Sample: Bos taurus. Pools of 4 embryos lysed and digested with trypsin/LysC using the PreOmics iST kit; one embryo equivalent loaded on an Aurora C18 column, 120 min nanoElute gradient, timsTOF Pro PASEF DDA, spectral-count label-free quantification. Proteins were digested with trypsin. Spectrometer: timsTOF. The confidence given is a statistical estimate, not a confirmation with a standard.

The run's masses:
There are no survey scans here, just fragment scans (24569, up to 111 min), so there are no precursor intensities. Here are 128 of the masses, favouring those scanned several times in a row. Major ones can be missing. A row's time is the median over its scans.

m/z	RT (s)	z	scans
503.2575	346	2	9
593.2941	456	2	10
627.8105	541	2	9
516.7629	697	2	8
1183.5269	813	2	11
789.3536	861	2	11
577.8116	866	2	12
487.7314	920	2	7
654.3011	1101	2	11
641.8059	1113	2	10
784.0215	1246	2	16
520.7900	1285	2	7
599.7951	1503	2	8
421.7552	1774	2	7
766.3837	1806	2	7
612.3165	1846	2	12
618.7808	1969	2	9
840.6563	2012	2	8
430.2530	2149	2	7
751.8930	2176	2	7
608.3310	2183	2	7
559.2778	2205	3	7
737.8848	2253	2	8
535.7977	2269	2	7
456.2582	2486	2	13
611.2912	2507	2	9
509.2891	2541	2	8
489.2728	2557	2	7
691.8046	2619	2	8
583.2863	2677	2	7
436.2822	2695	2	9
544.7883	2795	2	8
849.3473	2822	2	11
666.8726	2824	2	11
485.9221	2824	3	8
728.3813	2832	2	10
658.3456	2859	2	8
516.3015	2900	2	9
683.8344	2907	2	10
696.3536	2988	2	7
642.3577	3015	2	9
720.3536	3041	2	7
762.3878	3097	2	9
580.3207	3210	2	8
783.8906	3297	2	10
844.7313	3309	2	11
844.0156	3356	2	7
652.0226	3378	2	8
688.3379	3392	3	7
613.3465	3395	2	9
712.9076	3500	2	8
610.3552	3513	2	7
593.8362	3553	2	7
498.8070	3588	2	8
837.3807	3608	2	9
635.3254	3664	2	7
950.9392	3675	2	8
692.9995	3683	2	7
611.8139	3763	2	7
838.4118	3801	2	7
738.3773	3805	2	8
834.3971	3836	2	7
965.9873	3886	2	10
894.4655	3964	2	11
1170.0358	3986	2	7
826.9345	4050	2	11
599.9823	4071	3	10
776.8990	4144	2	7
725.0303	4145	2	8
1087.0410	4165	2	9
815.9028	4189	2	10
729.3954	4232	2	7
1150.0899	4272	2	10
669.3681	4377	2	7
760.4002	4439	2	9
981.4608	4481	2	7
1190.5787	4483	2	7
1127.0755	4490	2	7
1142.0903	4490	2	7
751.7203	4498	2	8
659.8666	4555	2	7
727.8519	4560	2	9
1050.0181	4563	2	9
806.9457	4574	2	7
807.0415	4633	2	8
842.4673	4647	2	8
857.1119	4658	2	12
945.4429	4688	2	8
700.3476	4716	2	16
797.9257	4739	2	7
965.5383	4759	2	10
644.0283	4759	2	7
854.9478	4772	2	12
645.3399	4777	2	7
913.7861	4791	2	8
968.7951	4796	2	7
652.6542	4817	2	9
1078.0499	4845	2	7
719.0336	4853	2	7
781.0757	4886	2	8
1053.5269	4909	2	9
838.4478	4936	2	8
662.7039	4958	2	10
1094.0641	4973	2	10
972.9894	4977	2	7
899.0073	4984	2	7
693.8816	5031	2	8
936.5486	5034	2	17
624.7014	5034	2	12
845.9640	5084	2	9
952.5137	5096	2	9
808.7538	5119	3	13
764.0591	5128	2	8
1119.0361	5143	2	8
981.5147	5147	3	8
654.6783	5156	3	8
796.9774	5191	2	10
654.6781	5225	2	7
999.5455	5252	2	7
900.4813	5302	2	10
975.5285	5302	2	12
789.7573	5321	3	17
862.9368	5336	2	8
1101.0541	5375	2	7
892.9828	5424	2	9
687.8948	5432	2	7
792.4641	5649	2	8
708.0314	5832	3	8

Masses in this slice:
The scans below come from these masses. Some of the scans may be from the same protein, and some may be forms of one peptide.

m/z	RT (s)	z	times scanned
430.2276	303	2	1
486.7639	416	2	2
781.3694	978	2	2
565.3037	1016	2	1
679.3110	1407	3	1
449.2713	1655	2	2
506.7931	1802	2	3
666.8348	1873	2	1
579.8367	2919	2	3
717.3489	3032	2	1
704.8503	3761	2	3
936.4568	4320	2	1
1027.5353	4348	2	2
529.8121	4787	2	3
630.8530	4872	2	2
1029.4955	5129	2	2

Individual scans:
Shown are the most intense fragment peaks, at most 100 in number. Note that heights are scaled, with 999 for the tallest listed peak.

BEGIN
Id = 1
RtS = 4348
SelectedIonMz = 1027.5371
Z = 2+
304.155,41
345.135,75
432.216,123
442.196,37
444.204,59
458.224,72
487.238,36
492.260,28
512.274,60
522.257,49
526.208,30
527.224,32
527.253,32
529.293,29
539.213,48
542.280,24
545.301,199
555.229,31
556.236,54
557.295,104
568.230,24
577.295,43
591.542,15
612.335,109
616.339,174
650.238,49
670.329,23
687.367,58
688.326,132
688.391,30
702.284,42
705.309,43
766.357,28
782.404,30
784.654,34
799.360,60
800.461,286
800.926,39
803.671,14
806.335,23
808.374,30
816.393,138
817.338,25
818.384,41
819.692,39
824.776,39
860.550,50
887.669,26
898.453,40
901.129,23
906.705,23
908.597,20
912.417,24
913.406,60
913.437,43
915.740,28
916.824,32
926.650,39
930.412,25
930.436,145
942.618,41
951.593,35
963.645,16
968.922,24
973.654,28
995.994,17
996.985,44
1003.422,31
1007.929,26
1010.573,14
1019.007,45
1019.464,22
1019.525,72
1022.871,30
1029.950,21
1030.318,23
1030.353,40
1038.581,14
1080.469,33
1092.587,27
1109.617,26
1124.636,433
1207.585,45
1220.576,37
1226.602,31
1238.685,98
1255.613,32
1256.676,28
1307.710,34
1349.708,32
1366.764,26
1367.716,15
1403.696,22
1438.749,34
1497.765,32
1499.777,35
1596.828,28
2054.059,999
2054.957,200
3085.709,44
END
Putative peptide: LTDQVMQNPQVLAALQER
Assignment confidence: near certain, 99%
Source protein: Nucleosome assembly protein 1-like 4 (NAP1L4, Q2TA40)
Annotation: [(432.216, "y3"), (444.204, "TDQV internal"), (458.224, "b4"), (545.301, "y4"), (557.295, "b5"), (616.339, "y5"), (670.329, "b6-H2O"), (687.367, "y6"), (688.326, "b6"), (799.360, "b7-NH3"), (800.461, "y7"), (816.393, "b7"), (912.417, "b8-H2O"), (913.406, "b8-NH3"), (930.436, "b8"), (1010.573, "y9-NH3"), (1019.007, "p-NH3 2+"), (1124.636, "y10"), (1238.685, "y11"), (1349.708, "b12-H2O"), (1366.764, "y12"), (1367.716, "b12"), (1438.749, "b13"), (1497.765, "y13"), (1596.828, "y14"), (2054.059, "p")]

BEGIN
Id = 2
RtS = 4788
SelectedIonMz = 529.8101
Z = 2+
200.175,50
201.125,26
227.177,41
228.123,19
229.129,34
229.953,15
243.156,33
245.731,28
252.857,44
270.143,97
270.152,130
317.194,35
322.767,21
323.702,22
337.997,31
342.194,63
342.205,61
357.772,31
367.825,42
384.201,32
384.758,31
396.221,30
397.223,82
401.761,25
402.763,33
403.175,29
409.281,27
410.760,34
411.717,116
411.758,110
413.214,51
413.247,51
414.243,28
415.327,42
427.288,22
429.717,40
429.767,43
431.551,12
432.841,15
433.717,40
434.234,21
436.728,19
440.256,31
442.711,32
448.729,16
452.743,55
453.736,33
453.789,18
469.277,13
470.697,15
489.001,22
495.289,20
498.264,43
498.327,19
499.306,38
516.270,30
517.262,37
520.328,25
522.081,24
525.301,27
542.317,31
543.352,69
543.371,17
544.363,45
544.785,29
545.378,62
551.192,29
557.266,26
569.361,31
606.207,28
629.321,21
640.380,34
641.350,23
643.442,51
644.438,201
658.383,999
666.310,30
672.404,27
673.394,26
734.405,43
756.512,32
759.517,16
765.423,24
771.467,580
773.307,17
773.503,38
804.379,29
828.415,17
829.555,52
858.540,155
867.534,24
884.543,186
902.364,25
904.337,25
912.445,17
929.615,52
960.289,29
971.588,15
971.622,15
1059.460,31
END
Putative peptide: SSLLDILAAR
Assignment confidence: near certain, 99%
Source protein: Broad substrate specificity ATP-binding cassette transporter ABCG2 (ABCG2, Q4GZT4)
Annotation: [(229.129, "y2-NH3"), (270.143, "b3-H2O"), (317.194, "y3"), (413.247, "y4-NH3"), (498.264, "b5-H2O"), (516.270, "b5"), (543.352, "y5"), (640.380, "y6-H2O"), (641.350, "y6-NH3"), (658.383, "y6"), (771.467, "y7"), (867.534, "y8-NH3"), (884.543, "y8"), (971.588, "y9")]

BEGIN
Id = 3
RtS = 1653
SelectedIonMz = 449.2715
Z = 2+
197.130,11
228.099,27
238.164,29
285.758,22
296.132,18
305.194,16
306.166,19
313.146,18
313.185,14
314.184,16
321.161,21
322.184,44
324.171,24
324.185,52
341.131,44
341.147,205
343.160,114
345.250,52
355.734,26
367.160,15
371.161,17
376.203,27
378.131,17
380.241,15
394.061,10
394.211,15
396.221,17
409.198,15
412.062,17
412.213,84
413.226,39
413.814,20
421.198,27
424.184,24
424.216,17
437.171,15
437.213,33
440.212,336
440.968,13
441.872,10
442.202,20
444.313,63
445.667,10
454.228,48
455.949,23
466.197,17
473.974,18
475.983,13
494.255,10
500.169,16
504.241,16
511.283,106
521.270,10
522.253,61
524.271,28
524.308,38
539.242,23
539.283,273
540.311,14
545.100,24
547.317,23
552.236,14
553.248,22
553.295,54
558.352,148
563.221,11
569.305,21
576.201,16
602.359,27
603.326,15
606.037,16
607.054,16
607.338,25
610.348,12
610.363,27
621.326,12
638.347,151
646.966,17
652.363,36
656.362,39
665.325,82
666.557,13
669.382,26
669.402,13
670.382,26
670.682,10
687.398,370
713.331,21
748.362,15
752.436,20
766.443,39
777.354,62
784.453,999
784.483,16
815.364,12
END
Putative peptide: LPENVVVK
Assignment confidence: near certain, 99%
Source protein: Serpin A3-1 (SERPINA3-1, Q9TTE1) (or a close relative)
Annotation: [(313.185, "NVV internal"), (341.147, "PEN internal"), (343.160, "ENV internal"), (345.250, "y3"), (440.212, "PENV internal"), (444.313, "y4"), (454.228, "b4"), (539.283, "PENVV internal"), (553.295, "b5"), (558.352, "y5"), (638.347, "PENVVV internal"), (652.363, "b6"), (669.382, "y6-H2O"), (670.382, "y6-NH3"), (687.398, "y6"), (766.443, "y7-H2O"), (784.453, "y7")]

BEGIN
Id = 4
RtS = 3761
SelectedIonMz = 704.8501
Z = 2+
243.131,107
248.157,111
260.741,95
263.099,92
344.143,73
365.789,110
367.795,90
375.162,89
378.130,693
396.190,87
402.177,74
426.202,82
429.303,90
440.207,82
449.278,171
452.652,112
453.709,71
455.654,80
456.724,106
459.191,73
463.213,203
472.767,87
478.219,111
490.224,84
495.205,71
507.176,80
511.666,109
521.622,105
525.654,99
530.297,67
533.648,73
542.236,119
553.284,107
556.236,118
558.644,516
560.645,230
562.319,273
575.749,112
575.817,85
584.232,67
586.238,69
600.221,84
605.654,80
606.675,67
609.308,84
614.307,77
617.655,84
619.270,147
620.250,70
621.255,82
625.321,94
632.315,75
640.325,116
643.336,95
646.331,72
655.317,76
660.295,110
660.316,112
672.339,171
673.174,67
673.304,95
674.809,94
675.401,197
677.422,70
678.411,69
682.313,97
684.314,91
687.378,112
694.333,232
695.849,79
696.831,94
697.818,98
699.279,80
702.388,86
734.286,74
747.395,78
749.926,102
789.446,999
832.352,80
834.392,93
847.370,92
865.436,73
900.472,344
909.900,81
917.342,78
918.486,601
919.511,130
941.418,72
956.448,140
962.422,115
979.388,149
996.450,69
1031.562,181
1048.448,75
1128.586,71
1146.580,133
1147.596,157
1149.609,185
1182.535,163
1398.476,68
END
Putative peptide: FDDLENLNSLTK
Assignment confidence: near certain, 99%
Source protein: InaD-like protein (PATJ, A0A3Q1MW68)
Annotation: [(248.157, "y2"), (263.099, "b2"), (344.143, "DDL internal"), (378.130, "b3"), (562.319, "y5"), (620.250, "b5"), (675.401, "y6"), (695.849, "p-H2O 2+"), (734.286, "b6"), (789.446, "y7"), (847.370, "b7"), (900.472, "y8-H2O"), (918.486, "y8"), (1031.562, "y9"), (1048.448, "b9"), (1128.586, "y10-H2O"), (1146.580, "y10")]

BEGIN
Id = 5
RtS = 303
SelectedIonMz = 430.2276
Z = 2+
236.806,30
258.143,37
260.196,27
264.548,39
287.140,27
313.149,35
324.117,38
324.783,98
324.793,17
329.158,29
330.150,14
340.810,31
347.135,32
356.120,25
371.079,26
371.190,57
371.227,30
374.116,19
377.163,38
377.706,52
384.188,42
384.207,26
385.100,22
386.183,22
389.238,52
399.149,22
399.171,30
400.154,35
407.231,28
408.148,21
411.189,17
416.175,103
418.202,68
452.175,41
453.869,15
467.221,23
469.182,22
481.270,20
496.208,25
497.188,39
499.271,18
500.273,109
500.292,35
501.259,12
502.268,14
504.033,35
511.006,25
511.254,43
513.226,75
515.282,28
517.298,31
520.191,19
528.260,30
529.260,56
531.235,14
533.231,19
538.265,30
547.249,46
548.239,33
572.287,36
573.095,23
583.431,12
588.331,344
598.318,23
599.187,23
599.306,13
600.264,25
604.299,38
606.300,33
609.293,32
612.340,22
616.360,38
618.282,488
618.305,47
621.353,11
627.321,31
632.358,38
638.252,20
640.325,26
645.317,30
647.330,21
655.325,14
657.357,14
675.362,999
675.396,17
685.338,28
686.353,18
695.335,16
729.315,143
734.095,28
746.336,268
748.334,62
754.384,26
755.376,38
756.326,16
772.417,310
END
Putative peptide: SPSAQELK
Assignment confidence: toss-up, 50%
Could also be: SPSAQEIK - toss-up, 50%
Source protein: E3 ubiquitin-protein ligase CHIP (STUB1, E1B7G3)
Annotation (top candidate): [(260.196, "y2"), (371.190, "QEL internal"), (371.227, "y3-H2O"), (377.706, "y7-H2O 2+"), (384.188, "PSAQ internal"), (389.238, "y3"), (416.175, "SAQE internal"), (500.273, "y4-NH3"), (513.226, "PSAQE internal"), (517.298, "y4"), (588.331, "y5"), (600.264, "b6"), (657.357, "y6-H2O"), (675.362, "y6"), (695.335, "b7-H2O"), (772.417, "y7")]

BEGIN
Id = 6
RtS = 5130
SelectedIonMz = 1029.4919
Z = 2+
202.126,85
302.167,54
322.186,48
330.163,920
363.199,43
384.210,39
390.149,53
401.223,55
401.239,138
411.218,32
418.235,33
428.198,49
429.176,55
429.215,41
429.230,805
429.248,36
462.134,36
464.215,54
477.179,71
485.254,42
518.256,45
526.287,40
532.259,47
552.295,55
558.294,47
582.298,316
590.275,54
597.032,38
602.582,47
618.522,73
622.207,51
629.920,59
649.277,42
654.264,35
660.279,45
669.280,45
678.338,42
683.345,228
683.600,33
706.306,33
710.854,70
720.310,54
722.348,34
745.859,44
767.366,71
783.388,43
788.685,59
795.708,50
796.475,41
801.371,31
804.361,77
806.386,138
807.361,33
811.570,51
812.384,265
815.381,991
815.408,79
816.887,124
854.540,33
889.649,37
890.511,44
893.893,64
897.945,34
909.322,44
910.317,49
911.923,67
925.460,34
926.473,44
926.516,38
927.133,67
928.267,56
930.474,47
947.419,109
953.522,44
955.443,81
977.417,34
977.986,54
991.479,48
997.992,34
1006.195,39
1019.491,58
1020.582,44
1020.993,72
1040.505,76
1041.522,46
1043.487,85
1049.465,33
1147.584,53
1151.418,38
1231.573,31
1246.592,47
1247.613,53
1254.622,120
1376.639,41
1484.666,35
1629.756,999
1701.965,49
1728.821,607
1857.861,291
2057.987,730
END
Putative peptide: TVEVPMM[Oxidation]TLDLETPYFR
Assignment confidence: likely, 80%
Could also be: TVEVPM[Oxidation]MTLDLETPYFR - long shot, 15%
Source protein: Serpin A3-1 (SERPINA3-1, Q9TTE1) (or a close relative)
Annotation (top candidate): [(302.167, "a3"), (322.186, "y2"), (330.163, "b3"), (401.239, "a4"), (411.218, "b4-H2O"), (429.230, "b4"), (477.179, "PMM[Oxidation]T internal"), (485.254, "y3"), (526.287, "b5"), (582.298, "y4"), (683.345, "y5"), (804.361, "b7"), (806.386, "y13-H2O 2+"), (812.384, "y6"), (815.381, "y13 2+"), (925.460, "y7"), (1020.993, "p-NH3 2+"), (1040.505, "y8"), (1246.592, "b11"), (1254.622, "y10"), (1629.756, "y13"), (1728.821, "y14"), (1857.861, "y15"), (2057.987, "p")]

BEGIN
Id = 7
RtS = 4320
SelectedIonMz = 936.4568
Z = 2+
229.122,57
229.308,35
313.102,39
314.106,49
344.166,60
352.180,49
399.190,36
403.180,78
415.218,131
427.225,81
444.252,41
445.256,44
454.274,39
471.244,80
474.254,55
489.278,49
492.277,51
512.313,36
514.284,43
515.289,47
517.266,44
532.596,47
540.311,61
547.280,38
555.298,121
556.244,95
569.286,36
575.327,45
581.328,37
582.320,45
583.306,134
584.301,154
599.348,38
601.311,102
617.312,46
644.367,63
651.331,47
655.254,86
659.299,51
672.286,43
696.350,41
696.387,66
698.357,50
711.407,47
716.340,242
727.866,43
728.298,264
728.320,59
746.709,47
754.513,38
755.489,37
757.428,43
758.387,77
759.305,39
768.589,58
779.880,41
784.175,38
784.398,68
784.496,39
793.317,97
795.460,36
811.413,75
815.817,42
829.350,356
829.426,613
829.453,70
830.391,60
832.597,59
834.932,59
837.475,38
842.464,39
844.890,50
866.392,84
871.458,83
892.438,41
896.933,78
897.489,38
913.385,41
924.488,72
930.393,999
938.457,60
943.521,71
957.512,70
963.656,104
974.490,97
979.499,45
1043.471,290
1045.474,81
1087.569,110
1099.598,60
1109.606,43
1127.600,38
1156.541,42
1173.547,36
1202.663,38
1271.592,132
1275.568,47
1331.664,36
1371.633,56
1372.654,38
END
Putative peptide: ALETSVDLITTGDFM[Oxidation]SR
Assignment confidence: near certain, 99%
Source protein: Transcription initiation factor IIB (GTF2B, Q2KIN8)
Annotation: [(403.180, "TSVD internal"), (415.218, "b4"), (556.244, "y4"), (583.306, "b6-H2O"), (601.311, "b6"), (716.340, "b7"), (728.298, "y6"), (779.880, "y14 2+"), (811.413, "b8-H2O"), (829.350, "y7"), (829.426, "b8"), (866.392, "y8-CH4SO"), (892.438, "y16-NH3 2+"), (913.385, "y8-NH3"), (924.488, "b9-H2O"), (930.393, "y8"), (1043.471, "y9"), (1156.541, "y10"), (1271.592, "y11")]
Probably co-isolated: ANLQIDQLNTDLNLER, charge 2, m/z 935.48; its peaks: b4 427.225, b5 540.311, y5 644.367, y8 974.490, y9 1087.569

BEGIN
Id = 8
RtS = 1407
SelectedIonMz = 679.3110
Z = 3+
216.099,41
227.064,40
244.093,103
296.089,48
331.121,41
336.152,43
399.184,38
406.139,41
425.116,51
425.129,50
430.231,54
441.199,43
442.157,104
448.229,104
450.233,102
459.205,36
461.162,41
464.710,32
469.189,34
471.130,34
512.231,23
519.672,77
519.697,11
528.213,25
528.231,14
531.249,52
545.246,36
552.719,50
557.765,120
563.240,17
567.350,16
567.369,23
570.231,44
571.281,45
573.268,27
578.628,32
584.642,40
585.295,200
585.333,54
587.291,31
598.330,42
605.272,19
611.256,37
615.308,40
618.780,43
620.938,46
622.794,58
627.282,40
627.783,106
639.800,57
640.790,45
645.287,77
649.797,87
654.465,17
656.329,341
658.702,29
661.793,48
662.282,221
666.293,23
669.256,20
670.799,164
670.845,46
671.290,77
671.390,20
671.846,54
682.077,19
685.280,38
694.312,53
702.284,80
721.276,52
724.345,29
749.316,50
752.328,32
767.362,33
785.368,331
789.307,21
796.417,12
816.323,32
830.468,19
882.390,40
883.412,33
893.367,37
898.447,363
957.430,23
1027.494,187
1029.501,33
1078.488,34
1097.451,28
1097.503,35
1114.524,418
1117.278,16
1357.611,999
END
Putative peptide: unidentified

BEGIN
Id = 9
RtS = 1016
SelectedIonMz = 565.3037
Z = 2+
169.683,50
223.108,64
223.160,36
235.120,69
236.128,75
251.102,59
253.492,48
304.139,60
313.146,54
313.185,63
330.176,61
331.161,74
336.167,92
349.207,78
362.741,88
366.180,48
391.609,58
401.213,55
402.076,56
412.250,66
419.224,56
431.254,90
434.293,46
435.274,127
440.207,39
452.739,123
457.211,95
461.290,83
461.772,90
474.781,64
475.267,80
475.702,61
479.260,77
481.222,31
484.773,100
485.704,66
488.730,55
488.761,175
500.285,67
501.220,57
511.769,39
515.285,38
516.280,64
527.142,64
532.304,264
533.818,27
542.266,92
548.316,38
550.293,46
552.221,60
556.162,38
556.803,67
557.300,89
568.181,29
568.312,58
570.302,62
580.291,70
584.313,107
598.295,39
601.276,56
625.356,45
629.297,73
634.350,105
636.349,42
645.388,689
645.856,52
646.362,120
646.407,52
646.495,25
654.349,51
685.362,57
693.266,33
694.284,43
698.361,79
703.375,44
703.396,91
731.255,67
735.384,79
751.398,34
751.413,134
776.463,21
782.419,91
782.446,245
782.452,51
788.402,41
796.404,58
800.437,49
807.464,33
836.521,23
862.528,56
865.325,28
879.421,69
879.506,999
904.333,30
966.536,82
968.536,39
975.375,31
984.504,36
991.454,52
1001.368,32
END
Putative peptide: YSPHLLANSK
Assignment confidence: near certain, 99%
Source protein: Adenosine deaminase (ADA, P56658)
Annotation: [(223.108, "a2"), (251.102, "b2"), (330.176, "y3-H2O"), (331.161, "y3-NH3"), (401.213, "y4-H2O"), (419.224, "y4"), (431.254, "y8-H2O 2+"), (435.274, "HLLA internal"), (461.290, "PHLL internal"), (515.285, "y5-NH3"), (532.304, "y5"), (570.302, "a5"), (580.291, "b5-H2O"), (598.295, "b5"), (645.388, "y6"), (646.362, "PHLLAN internal"), (782.419, "b7"), (782.452, "y7"), (879.506, "y8"), (966.536, "y9")]

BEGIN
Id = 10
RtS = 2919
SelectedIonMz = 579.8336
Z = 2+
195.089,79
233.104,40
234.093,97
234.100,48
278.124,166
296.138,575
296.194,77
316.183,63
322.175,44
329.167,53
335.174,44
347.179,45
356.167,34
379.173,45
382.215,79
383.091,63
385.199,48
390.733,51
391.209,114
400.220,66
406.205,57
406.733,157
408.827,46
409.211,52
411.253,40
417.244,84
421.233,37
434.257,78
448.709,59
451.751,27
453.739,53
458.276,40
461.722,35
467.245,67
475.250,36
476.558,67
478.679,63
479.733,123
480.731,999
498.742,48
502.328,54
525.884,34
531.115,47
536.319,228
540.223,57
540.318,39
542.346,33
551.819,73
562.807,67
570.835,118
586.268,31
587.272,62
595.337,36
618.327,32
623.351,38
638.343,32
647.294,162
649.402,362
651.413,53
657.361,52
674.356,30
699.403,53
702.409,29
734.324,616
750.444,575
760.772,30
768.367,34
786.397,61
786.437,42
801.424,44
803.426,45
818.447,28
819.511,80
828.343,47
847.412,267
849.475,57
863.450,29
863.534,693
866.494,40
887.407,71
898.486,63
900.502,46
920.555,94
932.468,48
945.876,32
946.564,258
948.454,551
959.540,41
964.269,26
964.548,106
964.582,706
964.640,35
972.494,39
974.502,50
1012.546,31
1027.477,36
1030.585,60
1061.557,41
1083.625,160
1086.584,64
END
Putative peptide: GHTLTLIFTR
Assignment confidence: near certain, 99%
Source protein: Lysosome-associated membrane glycoprotein 1 (LAMP1, Q05204)
Annotation: [(195.089, "b2"), (278.124, "b3-H2O"), (296.138, "b3"), (391.209, "b4-H2O"), (406.205, "y3-NH3"), (536.319, "y4"), (570.835, "p-H2O 2+"), (623.351, "b6"), (649.402, "y5"), (750.444, "y6"), (863.534, "y7"), (946.564, "y8-H2O"), (964.582, "y8"), (1083.625, "y9-H2O")]

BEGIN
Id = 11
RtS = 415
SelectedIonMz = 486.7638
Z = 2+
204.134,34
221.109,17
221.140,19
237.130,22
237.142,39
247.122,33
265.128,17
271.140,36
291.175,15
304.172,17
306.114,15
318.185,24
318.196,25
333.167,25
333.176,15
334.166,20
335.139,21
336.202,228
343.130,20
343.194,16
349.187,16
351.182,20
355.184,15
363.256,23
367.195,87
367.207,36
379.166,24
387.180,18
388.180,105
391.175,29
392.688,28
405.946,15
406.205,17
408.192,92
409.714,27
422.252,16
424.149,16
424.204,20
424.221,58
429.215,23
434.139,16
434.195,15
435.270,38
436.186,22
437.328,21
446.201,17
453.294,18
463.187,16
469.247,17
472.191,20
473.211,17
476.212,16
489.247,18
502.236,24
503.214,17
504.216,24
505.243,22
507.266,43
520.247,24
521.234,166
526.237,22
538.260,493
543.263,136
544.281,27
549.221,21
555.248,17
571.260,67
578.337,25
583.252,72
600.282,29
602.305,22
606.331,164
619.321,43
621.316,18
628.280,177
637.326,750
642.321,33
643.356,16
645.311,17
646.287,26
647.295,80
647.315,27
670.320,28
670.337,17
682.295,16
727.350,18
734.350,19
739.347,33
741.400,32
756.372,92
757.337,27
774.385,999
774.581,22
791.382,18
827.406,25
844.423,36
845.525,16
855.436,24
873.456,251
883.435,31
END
Putative peptide: VVHVNGYGK
Assignment confidence: near certain, 99%
Source protein: Dihydrolipoyl dehydrogenase, mitochondrial (DLD, F1N206)
Annotation: [(204.134, "y2"), (271.140, "VNG internal"), (318.196, "b3-H2O"), (336.202, "b3"), (349.187, "y3-H2O"), (367.195, "y3"), (406.205, "y4-H2O"), (424.221, "y4"), (435.270, "b4"), (521.234, "y5-NH3"), (538.260, "y5"), (578.337, "a6"), (606.331, "b6"), (637.326, "y6"), (774.385, "y7"), (873.456, "y8")]

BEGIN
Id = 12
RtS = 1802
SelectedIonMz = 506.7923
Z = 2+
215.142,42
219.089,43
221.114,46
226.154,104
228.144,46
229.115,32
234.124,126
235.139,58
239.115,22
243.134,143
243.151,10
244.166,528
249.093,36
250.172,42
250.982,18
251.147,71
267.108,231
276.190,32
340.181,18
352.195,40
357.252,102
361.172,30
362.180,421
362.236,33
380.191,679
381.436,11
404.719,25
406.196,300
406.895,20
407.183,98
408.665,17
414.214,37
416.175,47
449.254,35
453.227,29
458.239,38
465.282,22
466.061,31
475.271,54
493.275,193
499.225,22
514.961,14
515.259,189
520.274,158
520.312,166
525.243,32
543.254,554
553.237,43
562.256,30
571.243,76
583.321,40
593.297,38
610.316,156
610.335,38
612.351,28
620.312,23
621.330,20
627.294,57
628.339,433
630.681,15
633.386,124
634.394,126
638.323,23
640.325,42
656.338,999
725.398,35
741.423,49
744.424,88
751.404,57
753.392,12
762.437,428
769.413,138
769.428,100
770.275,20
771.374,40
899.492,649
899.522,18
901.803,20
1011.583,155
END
Putative peptide: IHELYLPK
Assignment confidence: near certain, 99%
Source protein: Serpin A3-1 (SERPINA3-1, Q9TTE1) (or a close relative)
Annotation: [(226.154, "y2-H2O"), (239.115, "HE-CO internal"), (243.134, "EL internal"), (244.166, "y2"), (251.147, "b2"), (267.108, "HE internal"), (352.195, "a3"), (357.252, "y3"), (362.180, "b3-H2O"), (380.191, "b3"), (406.196, "ELY internal"), (465.282, "a4"), (475.271, "b4-H2O"), (493.275, "b4"), (520.312, "y4"), (543.254, "HELY internal"), (628.339, "a5"), (633.386, "y5"), (638.323, "b5-H2O"), (656.338, "b5"), (741.423, "a6"), (744.424, "y6-H2O"), (751.404, "b6-H2O"), (762.437, "y6"), (769.428, "b6"), (899.492, "y7")]

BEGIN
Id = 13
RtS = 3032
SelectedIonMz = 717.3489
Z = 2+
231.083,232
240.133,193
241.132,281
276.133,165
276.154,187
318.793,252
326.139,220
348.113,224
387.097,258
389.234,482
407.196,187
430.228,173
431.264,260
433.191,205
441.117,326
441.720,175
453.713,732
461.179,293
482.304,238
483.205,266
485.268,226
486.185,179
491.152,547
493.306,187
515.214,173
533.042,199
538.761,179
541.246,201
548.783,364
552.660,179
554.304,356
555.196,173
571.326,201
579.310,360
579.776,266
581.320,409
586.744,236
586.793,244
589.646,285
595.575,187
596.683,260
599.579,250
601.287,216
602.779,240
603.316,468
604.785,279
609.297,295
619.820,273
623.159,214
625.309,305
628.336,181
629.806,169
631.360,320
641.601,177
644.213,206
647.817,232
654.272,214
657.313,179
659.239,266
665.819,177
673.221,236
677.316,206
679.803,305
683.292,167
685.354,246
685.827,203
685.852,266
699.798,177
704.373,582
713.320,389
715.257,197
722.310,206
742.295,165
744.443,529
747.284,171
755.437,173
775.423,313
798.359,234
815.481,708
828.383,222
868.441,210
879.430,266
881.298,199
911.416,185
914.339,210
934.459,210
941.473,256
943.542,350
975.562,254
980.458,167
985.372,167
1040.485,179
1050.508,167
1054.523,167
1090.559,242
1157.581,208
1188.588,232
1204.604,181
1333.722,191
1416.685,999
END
Putative peptide: NDNM[Oxidation]QALEILEK
Assignment confidence: very likely, 90%
Source protein: InaD-like protein (PATJ, A0A3Q1MW68)
Annotation: [(276.154, "y2"), (389.234, "y3"), (491.152, "b4"), (631.360, "y5"), (673.221, "b6-NH3"), (744.443, "y6"), (815.481, "y7"), (943.542, "y8"), (1090.559, "y9"), (1204.604, "y10")]

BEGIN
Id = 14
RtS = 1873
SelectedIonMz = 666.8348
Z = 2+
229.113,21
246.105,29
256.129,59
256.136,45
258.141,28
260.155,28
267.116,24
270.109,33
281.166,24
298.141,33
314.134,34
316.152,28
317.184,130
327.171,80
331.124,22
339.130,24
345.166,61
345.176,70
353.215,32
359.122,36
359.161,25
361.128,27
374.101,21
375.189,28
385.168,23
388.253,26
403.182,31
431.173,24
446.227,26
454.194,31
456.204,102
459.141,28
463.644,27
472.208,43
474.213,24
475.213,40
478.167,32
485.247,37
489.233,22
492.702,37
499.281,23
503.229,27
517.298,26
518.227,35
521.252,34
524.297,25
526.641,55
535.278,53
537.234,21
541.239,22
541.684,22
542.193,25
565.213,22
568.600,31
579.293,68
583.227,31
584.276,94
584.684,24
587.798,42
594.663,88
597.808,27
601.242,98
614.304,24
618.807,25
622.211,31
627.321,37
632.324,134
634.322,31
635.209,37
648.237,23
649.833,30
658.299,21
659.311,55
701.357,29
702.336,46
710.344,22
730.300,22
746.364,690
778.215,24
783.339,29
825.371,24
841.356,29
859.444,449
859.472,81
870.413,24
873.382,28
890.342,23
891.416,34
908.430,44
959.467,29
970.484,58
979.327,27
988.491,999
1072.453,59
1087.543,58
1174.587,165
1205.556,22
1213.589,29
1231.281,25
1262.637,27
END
Putative peptide: ASSVEINDELQK
Assignment confidence: near certain, 99%
Source protein: Heparan-sulfate 6-O-sulfotransferase (HS6ST2, A0A3Q1LS54)
Annotation: [(246.105, "b3"), (258.141, "y2-NH3"), (327.171, "b4-H2O"), (345.176, "b4"), (388.253, "y3"), (403.182, "SSVE internal"), (456.204, "b5-H2O"), (474.213, "b5"), (499.281, "y4-H2O"), (517.298, "y4"), (535.278, "y9-H2O 2+"), (579.293, "y10-NH3 2+"), (587.798, "y10 2+"), (614.304, "y5-H2O"), (632.324, "y5"), (701.357, "b7"), (746.364, "y6"), (859.444, "y7"), (970.484, "y8-H2O"), (988.491, "y8"), (1087.543, "y9"), (1174.587, "y10")]

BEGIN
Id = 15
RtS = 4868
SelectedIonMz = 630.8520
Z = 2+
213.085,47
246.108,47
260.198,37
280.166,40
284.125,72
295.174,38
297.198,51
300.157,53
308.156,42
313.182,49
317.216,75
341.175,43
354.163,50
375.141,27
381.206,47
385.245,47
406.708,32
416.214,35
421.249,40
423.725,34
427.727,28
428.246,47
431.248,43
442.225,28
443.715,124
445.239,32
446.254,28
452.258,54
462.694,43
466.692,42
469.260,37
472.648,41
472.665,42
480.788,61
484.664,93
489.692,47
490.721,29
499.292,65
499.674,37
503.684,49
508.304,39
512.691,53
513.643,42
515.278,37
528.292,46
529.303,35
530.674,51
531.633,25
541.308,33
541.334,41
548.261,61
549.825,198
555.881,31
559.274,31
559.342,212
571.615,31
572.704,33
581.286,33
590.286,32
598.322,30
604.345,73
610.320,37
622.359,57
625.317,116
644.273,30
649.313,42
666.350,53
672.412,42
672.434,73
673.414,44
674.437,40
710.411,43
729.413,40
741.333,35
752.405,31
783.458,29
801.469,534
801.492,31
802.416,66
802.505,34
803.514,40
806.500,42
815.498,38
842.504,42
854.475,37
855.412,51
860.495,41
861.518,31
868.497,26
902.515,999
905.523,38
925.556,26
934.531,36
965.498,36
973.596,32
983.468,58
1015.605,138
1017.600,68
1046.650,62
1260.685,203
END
Putative peptide: GSTLTEILEGLK
Assignment confidence: near certain, 99%
Source protein: Serpin A3-1 (SERPINA3-1, Q9TTE1) (or a close relative)
Annotation: [(246.108, "b3"), (260.198, "y2"), (300.157, "LEG internal"), (317.216, "y3"), (428.246, "y4-H2O"), (442.225, "b5-H2O"), (446.254, "y4"), (499.292, "y9-H2O 2+"), (508.304, "y9 2+"), (541.334, "y5-H2O"), (549.825, "y10-H2O 2+"), (559.342, "y5"), (672.434, "y6"), (783.458, "y7-H2O"), (801.469, "y7"), (902.515, "y8"), (1015.605, "y9")]

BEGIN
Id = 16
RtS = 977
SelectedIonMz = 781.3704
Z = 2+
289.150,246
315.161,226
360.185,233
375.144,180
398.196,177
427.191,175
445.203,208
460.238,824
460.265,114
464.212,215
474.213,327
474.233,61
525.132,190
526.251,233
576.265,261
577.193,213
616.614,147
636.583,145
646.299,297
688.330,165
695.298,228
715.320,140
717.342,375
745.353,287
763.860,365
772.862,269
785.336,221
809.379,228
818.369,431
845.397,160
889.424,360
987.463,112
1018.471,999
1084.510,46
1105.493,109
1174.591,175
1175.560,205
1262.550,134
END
Putative peptide: AQTSGVEATAADPSEK
Assignment confidence: very likely, 90%
Source protein: peptidylprolyl isomerase (FKBP15, A0AAA9TG77)
Annotation: [(427.191, "b5-H2O"), (445.203, "b5"), (460.238, "y4"), (646.299, "y6"), (717.342, "y7"), (772.862, "p-NH3 2+"), (845.397, "b9"), (889.424, "y9"), (987.463, "b11"), (1018.471, "y10")]

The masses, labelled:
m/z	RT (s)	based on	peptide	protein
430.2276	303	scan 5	SPSAQELK (I or L uncertain)	STUB1
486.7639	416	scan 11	VVHVNGYGK	DLD
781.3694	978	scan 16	AQTSGVEATAADPSEK	FKBP15
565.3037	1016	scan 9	YSPHLLANSK	ADA
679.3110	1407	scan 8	unlabelled	-
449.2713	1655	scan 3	LPENVVVK	SERPINA3-1 (or a close relative)
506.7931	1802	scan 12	IHELYLPK	SERPINA3-1 (or a close relative)
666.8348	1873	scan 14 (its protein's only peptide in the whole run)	ASSVEINDELQK	HS6ST2 (rests on one peptide)
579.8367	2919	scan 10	GHTLTLIFTR	LAMP1
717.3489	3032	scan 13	NDNM[Oxidation]QALEILEK	PATJ
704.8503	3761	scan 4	FDDLENLNSLTK	PATJ
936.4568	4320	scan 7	ALETSVDLITTGDFM[Oxidation]SR	GTF2B
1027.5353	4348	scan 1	LTDQVMQNPQVLAALQER	NAP1L4
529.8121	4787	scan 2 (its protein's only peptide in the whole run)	SSLLDILAAR	ABCG2 (rests on one peptide)
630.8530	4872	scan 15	GSTLTEILEGLK	SERPINA3-1 (or a close relative)
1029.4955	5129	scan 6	TVEVPMM[Oxidation]TLDLETPYFR (site uncertain)	SERPINA3-1 (or a close relative)

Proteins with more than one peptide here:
- Scans 3, 6, 12 and 15: 4 peptides of Serpin A3-1 (SERPINA3-1, Q9TTE1). These scans cover residues 25-32, 87-98, 232-248 and 301-308 of its 411 residues. Each could also come from a close relative.
- Scans 4 and 13: 2 peptides of InaD-like protein (PATJ, A0A3Q1MW68). These scans cover residues 507-518 and 970-981 of its 1913 residues.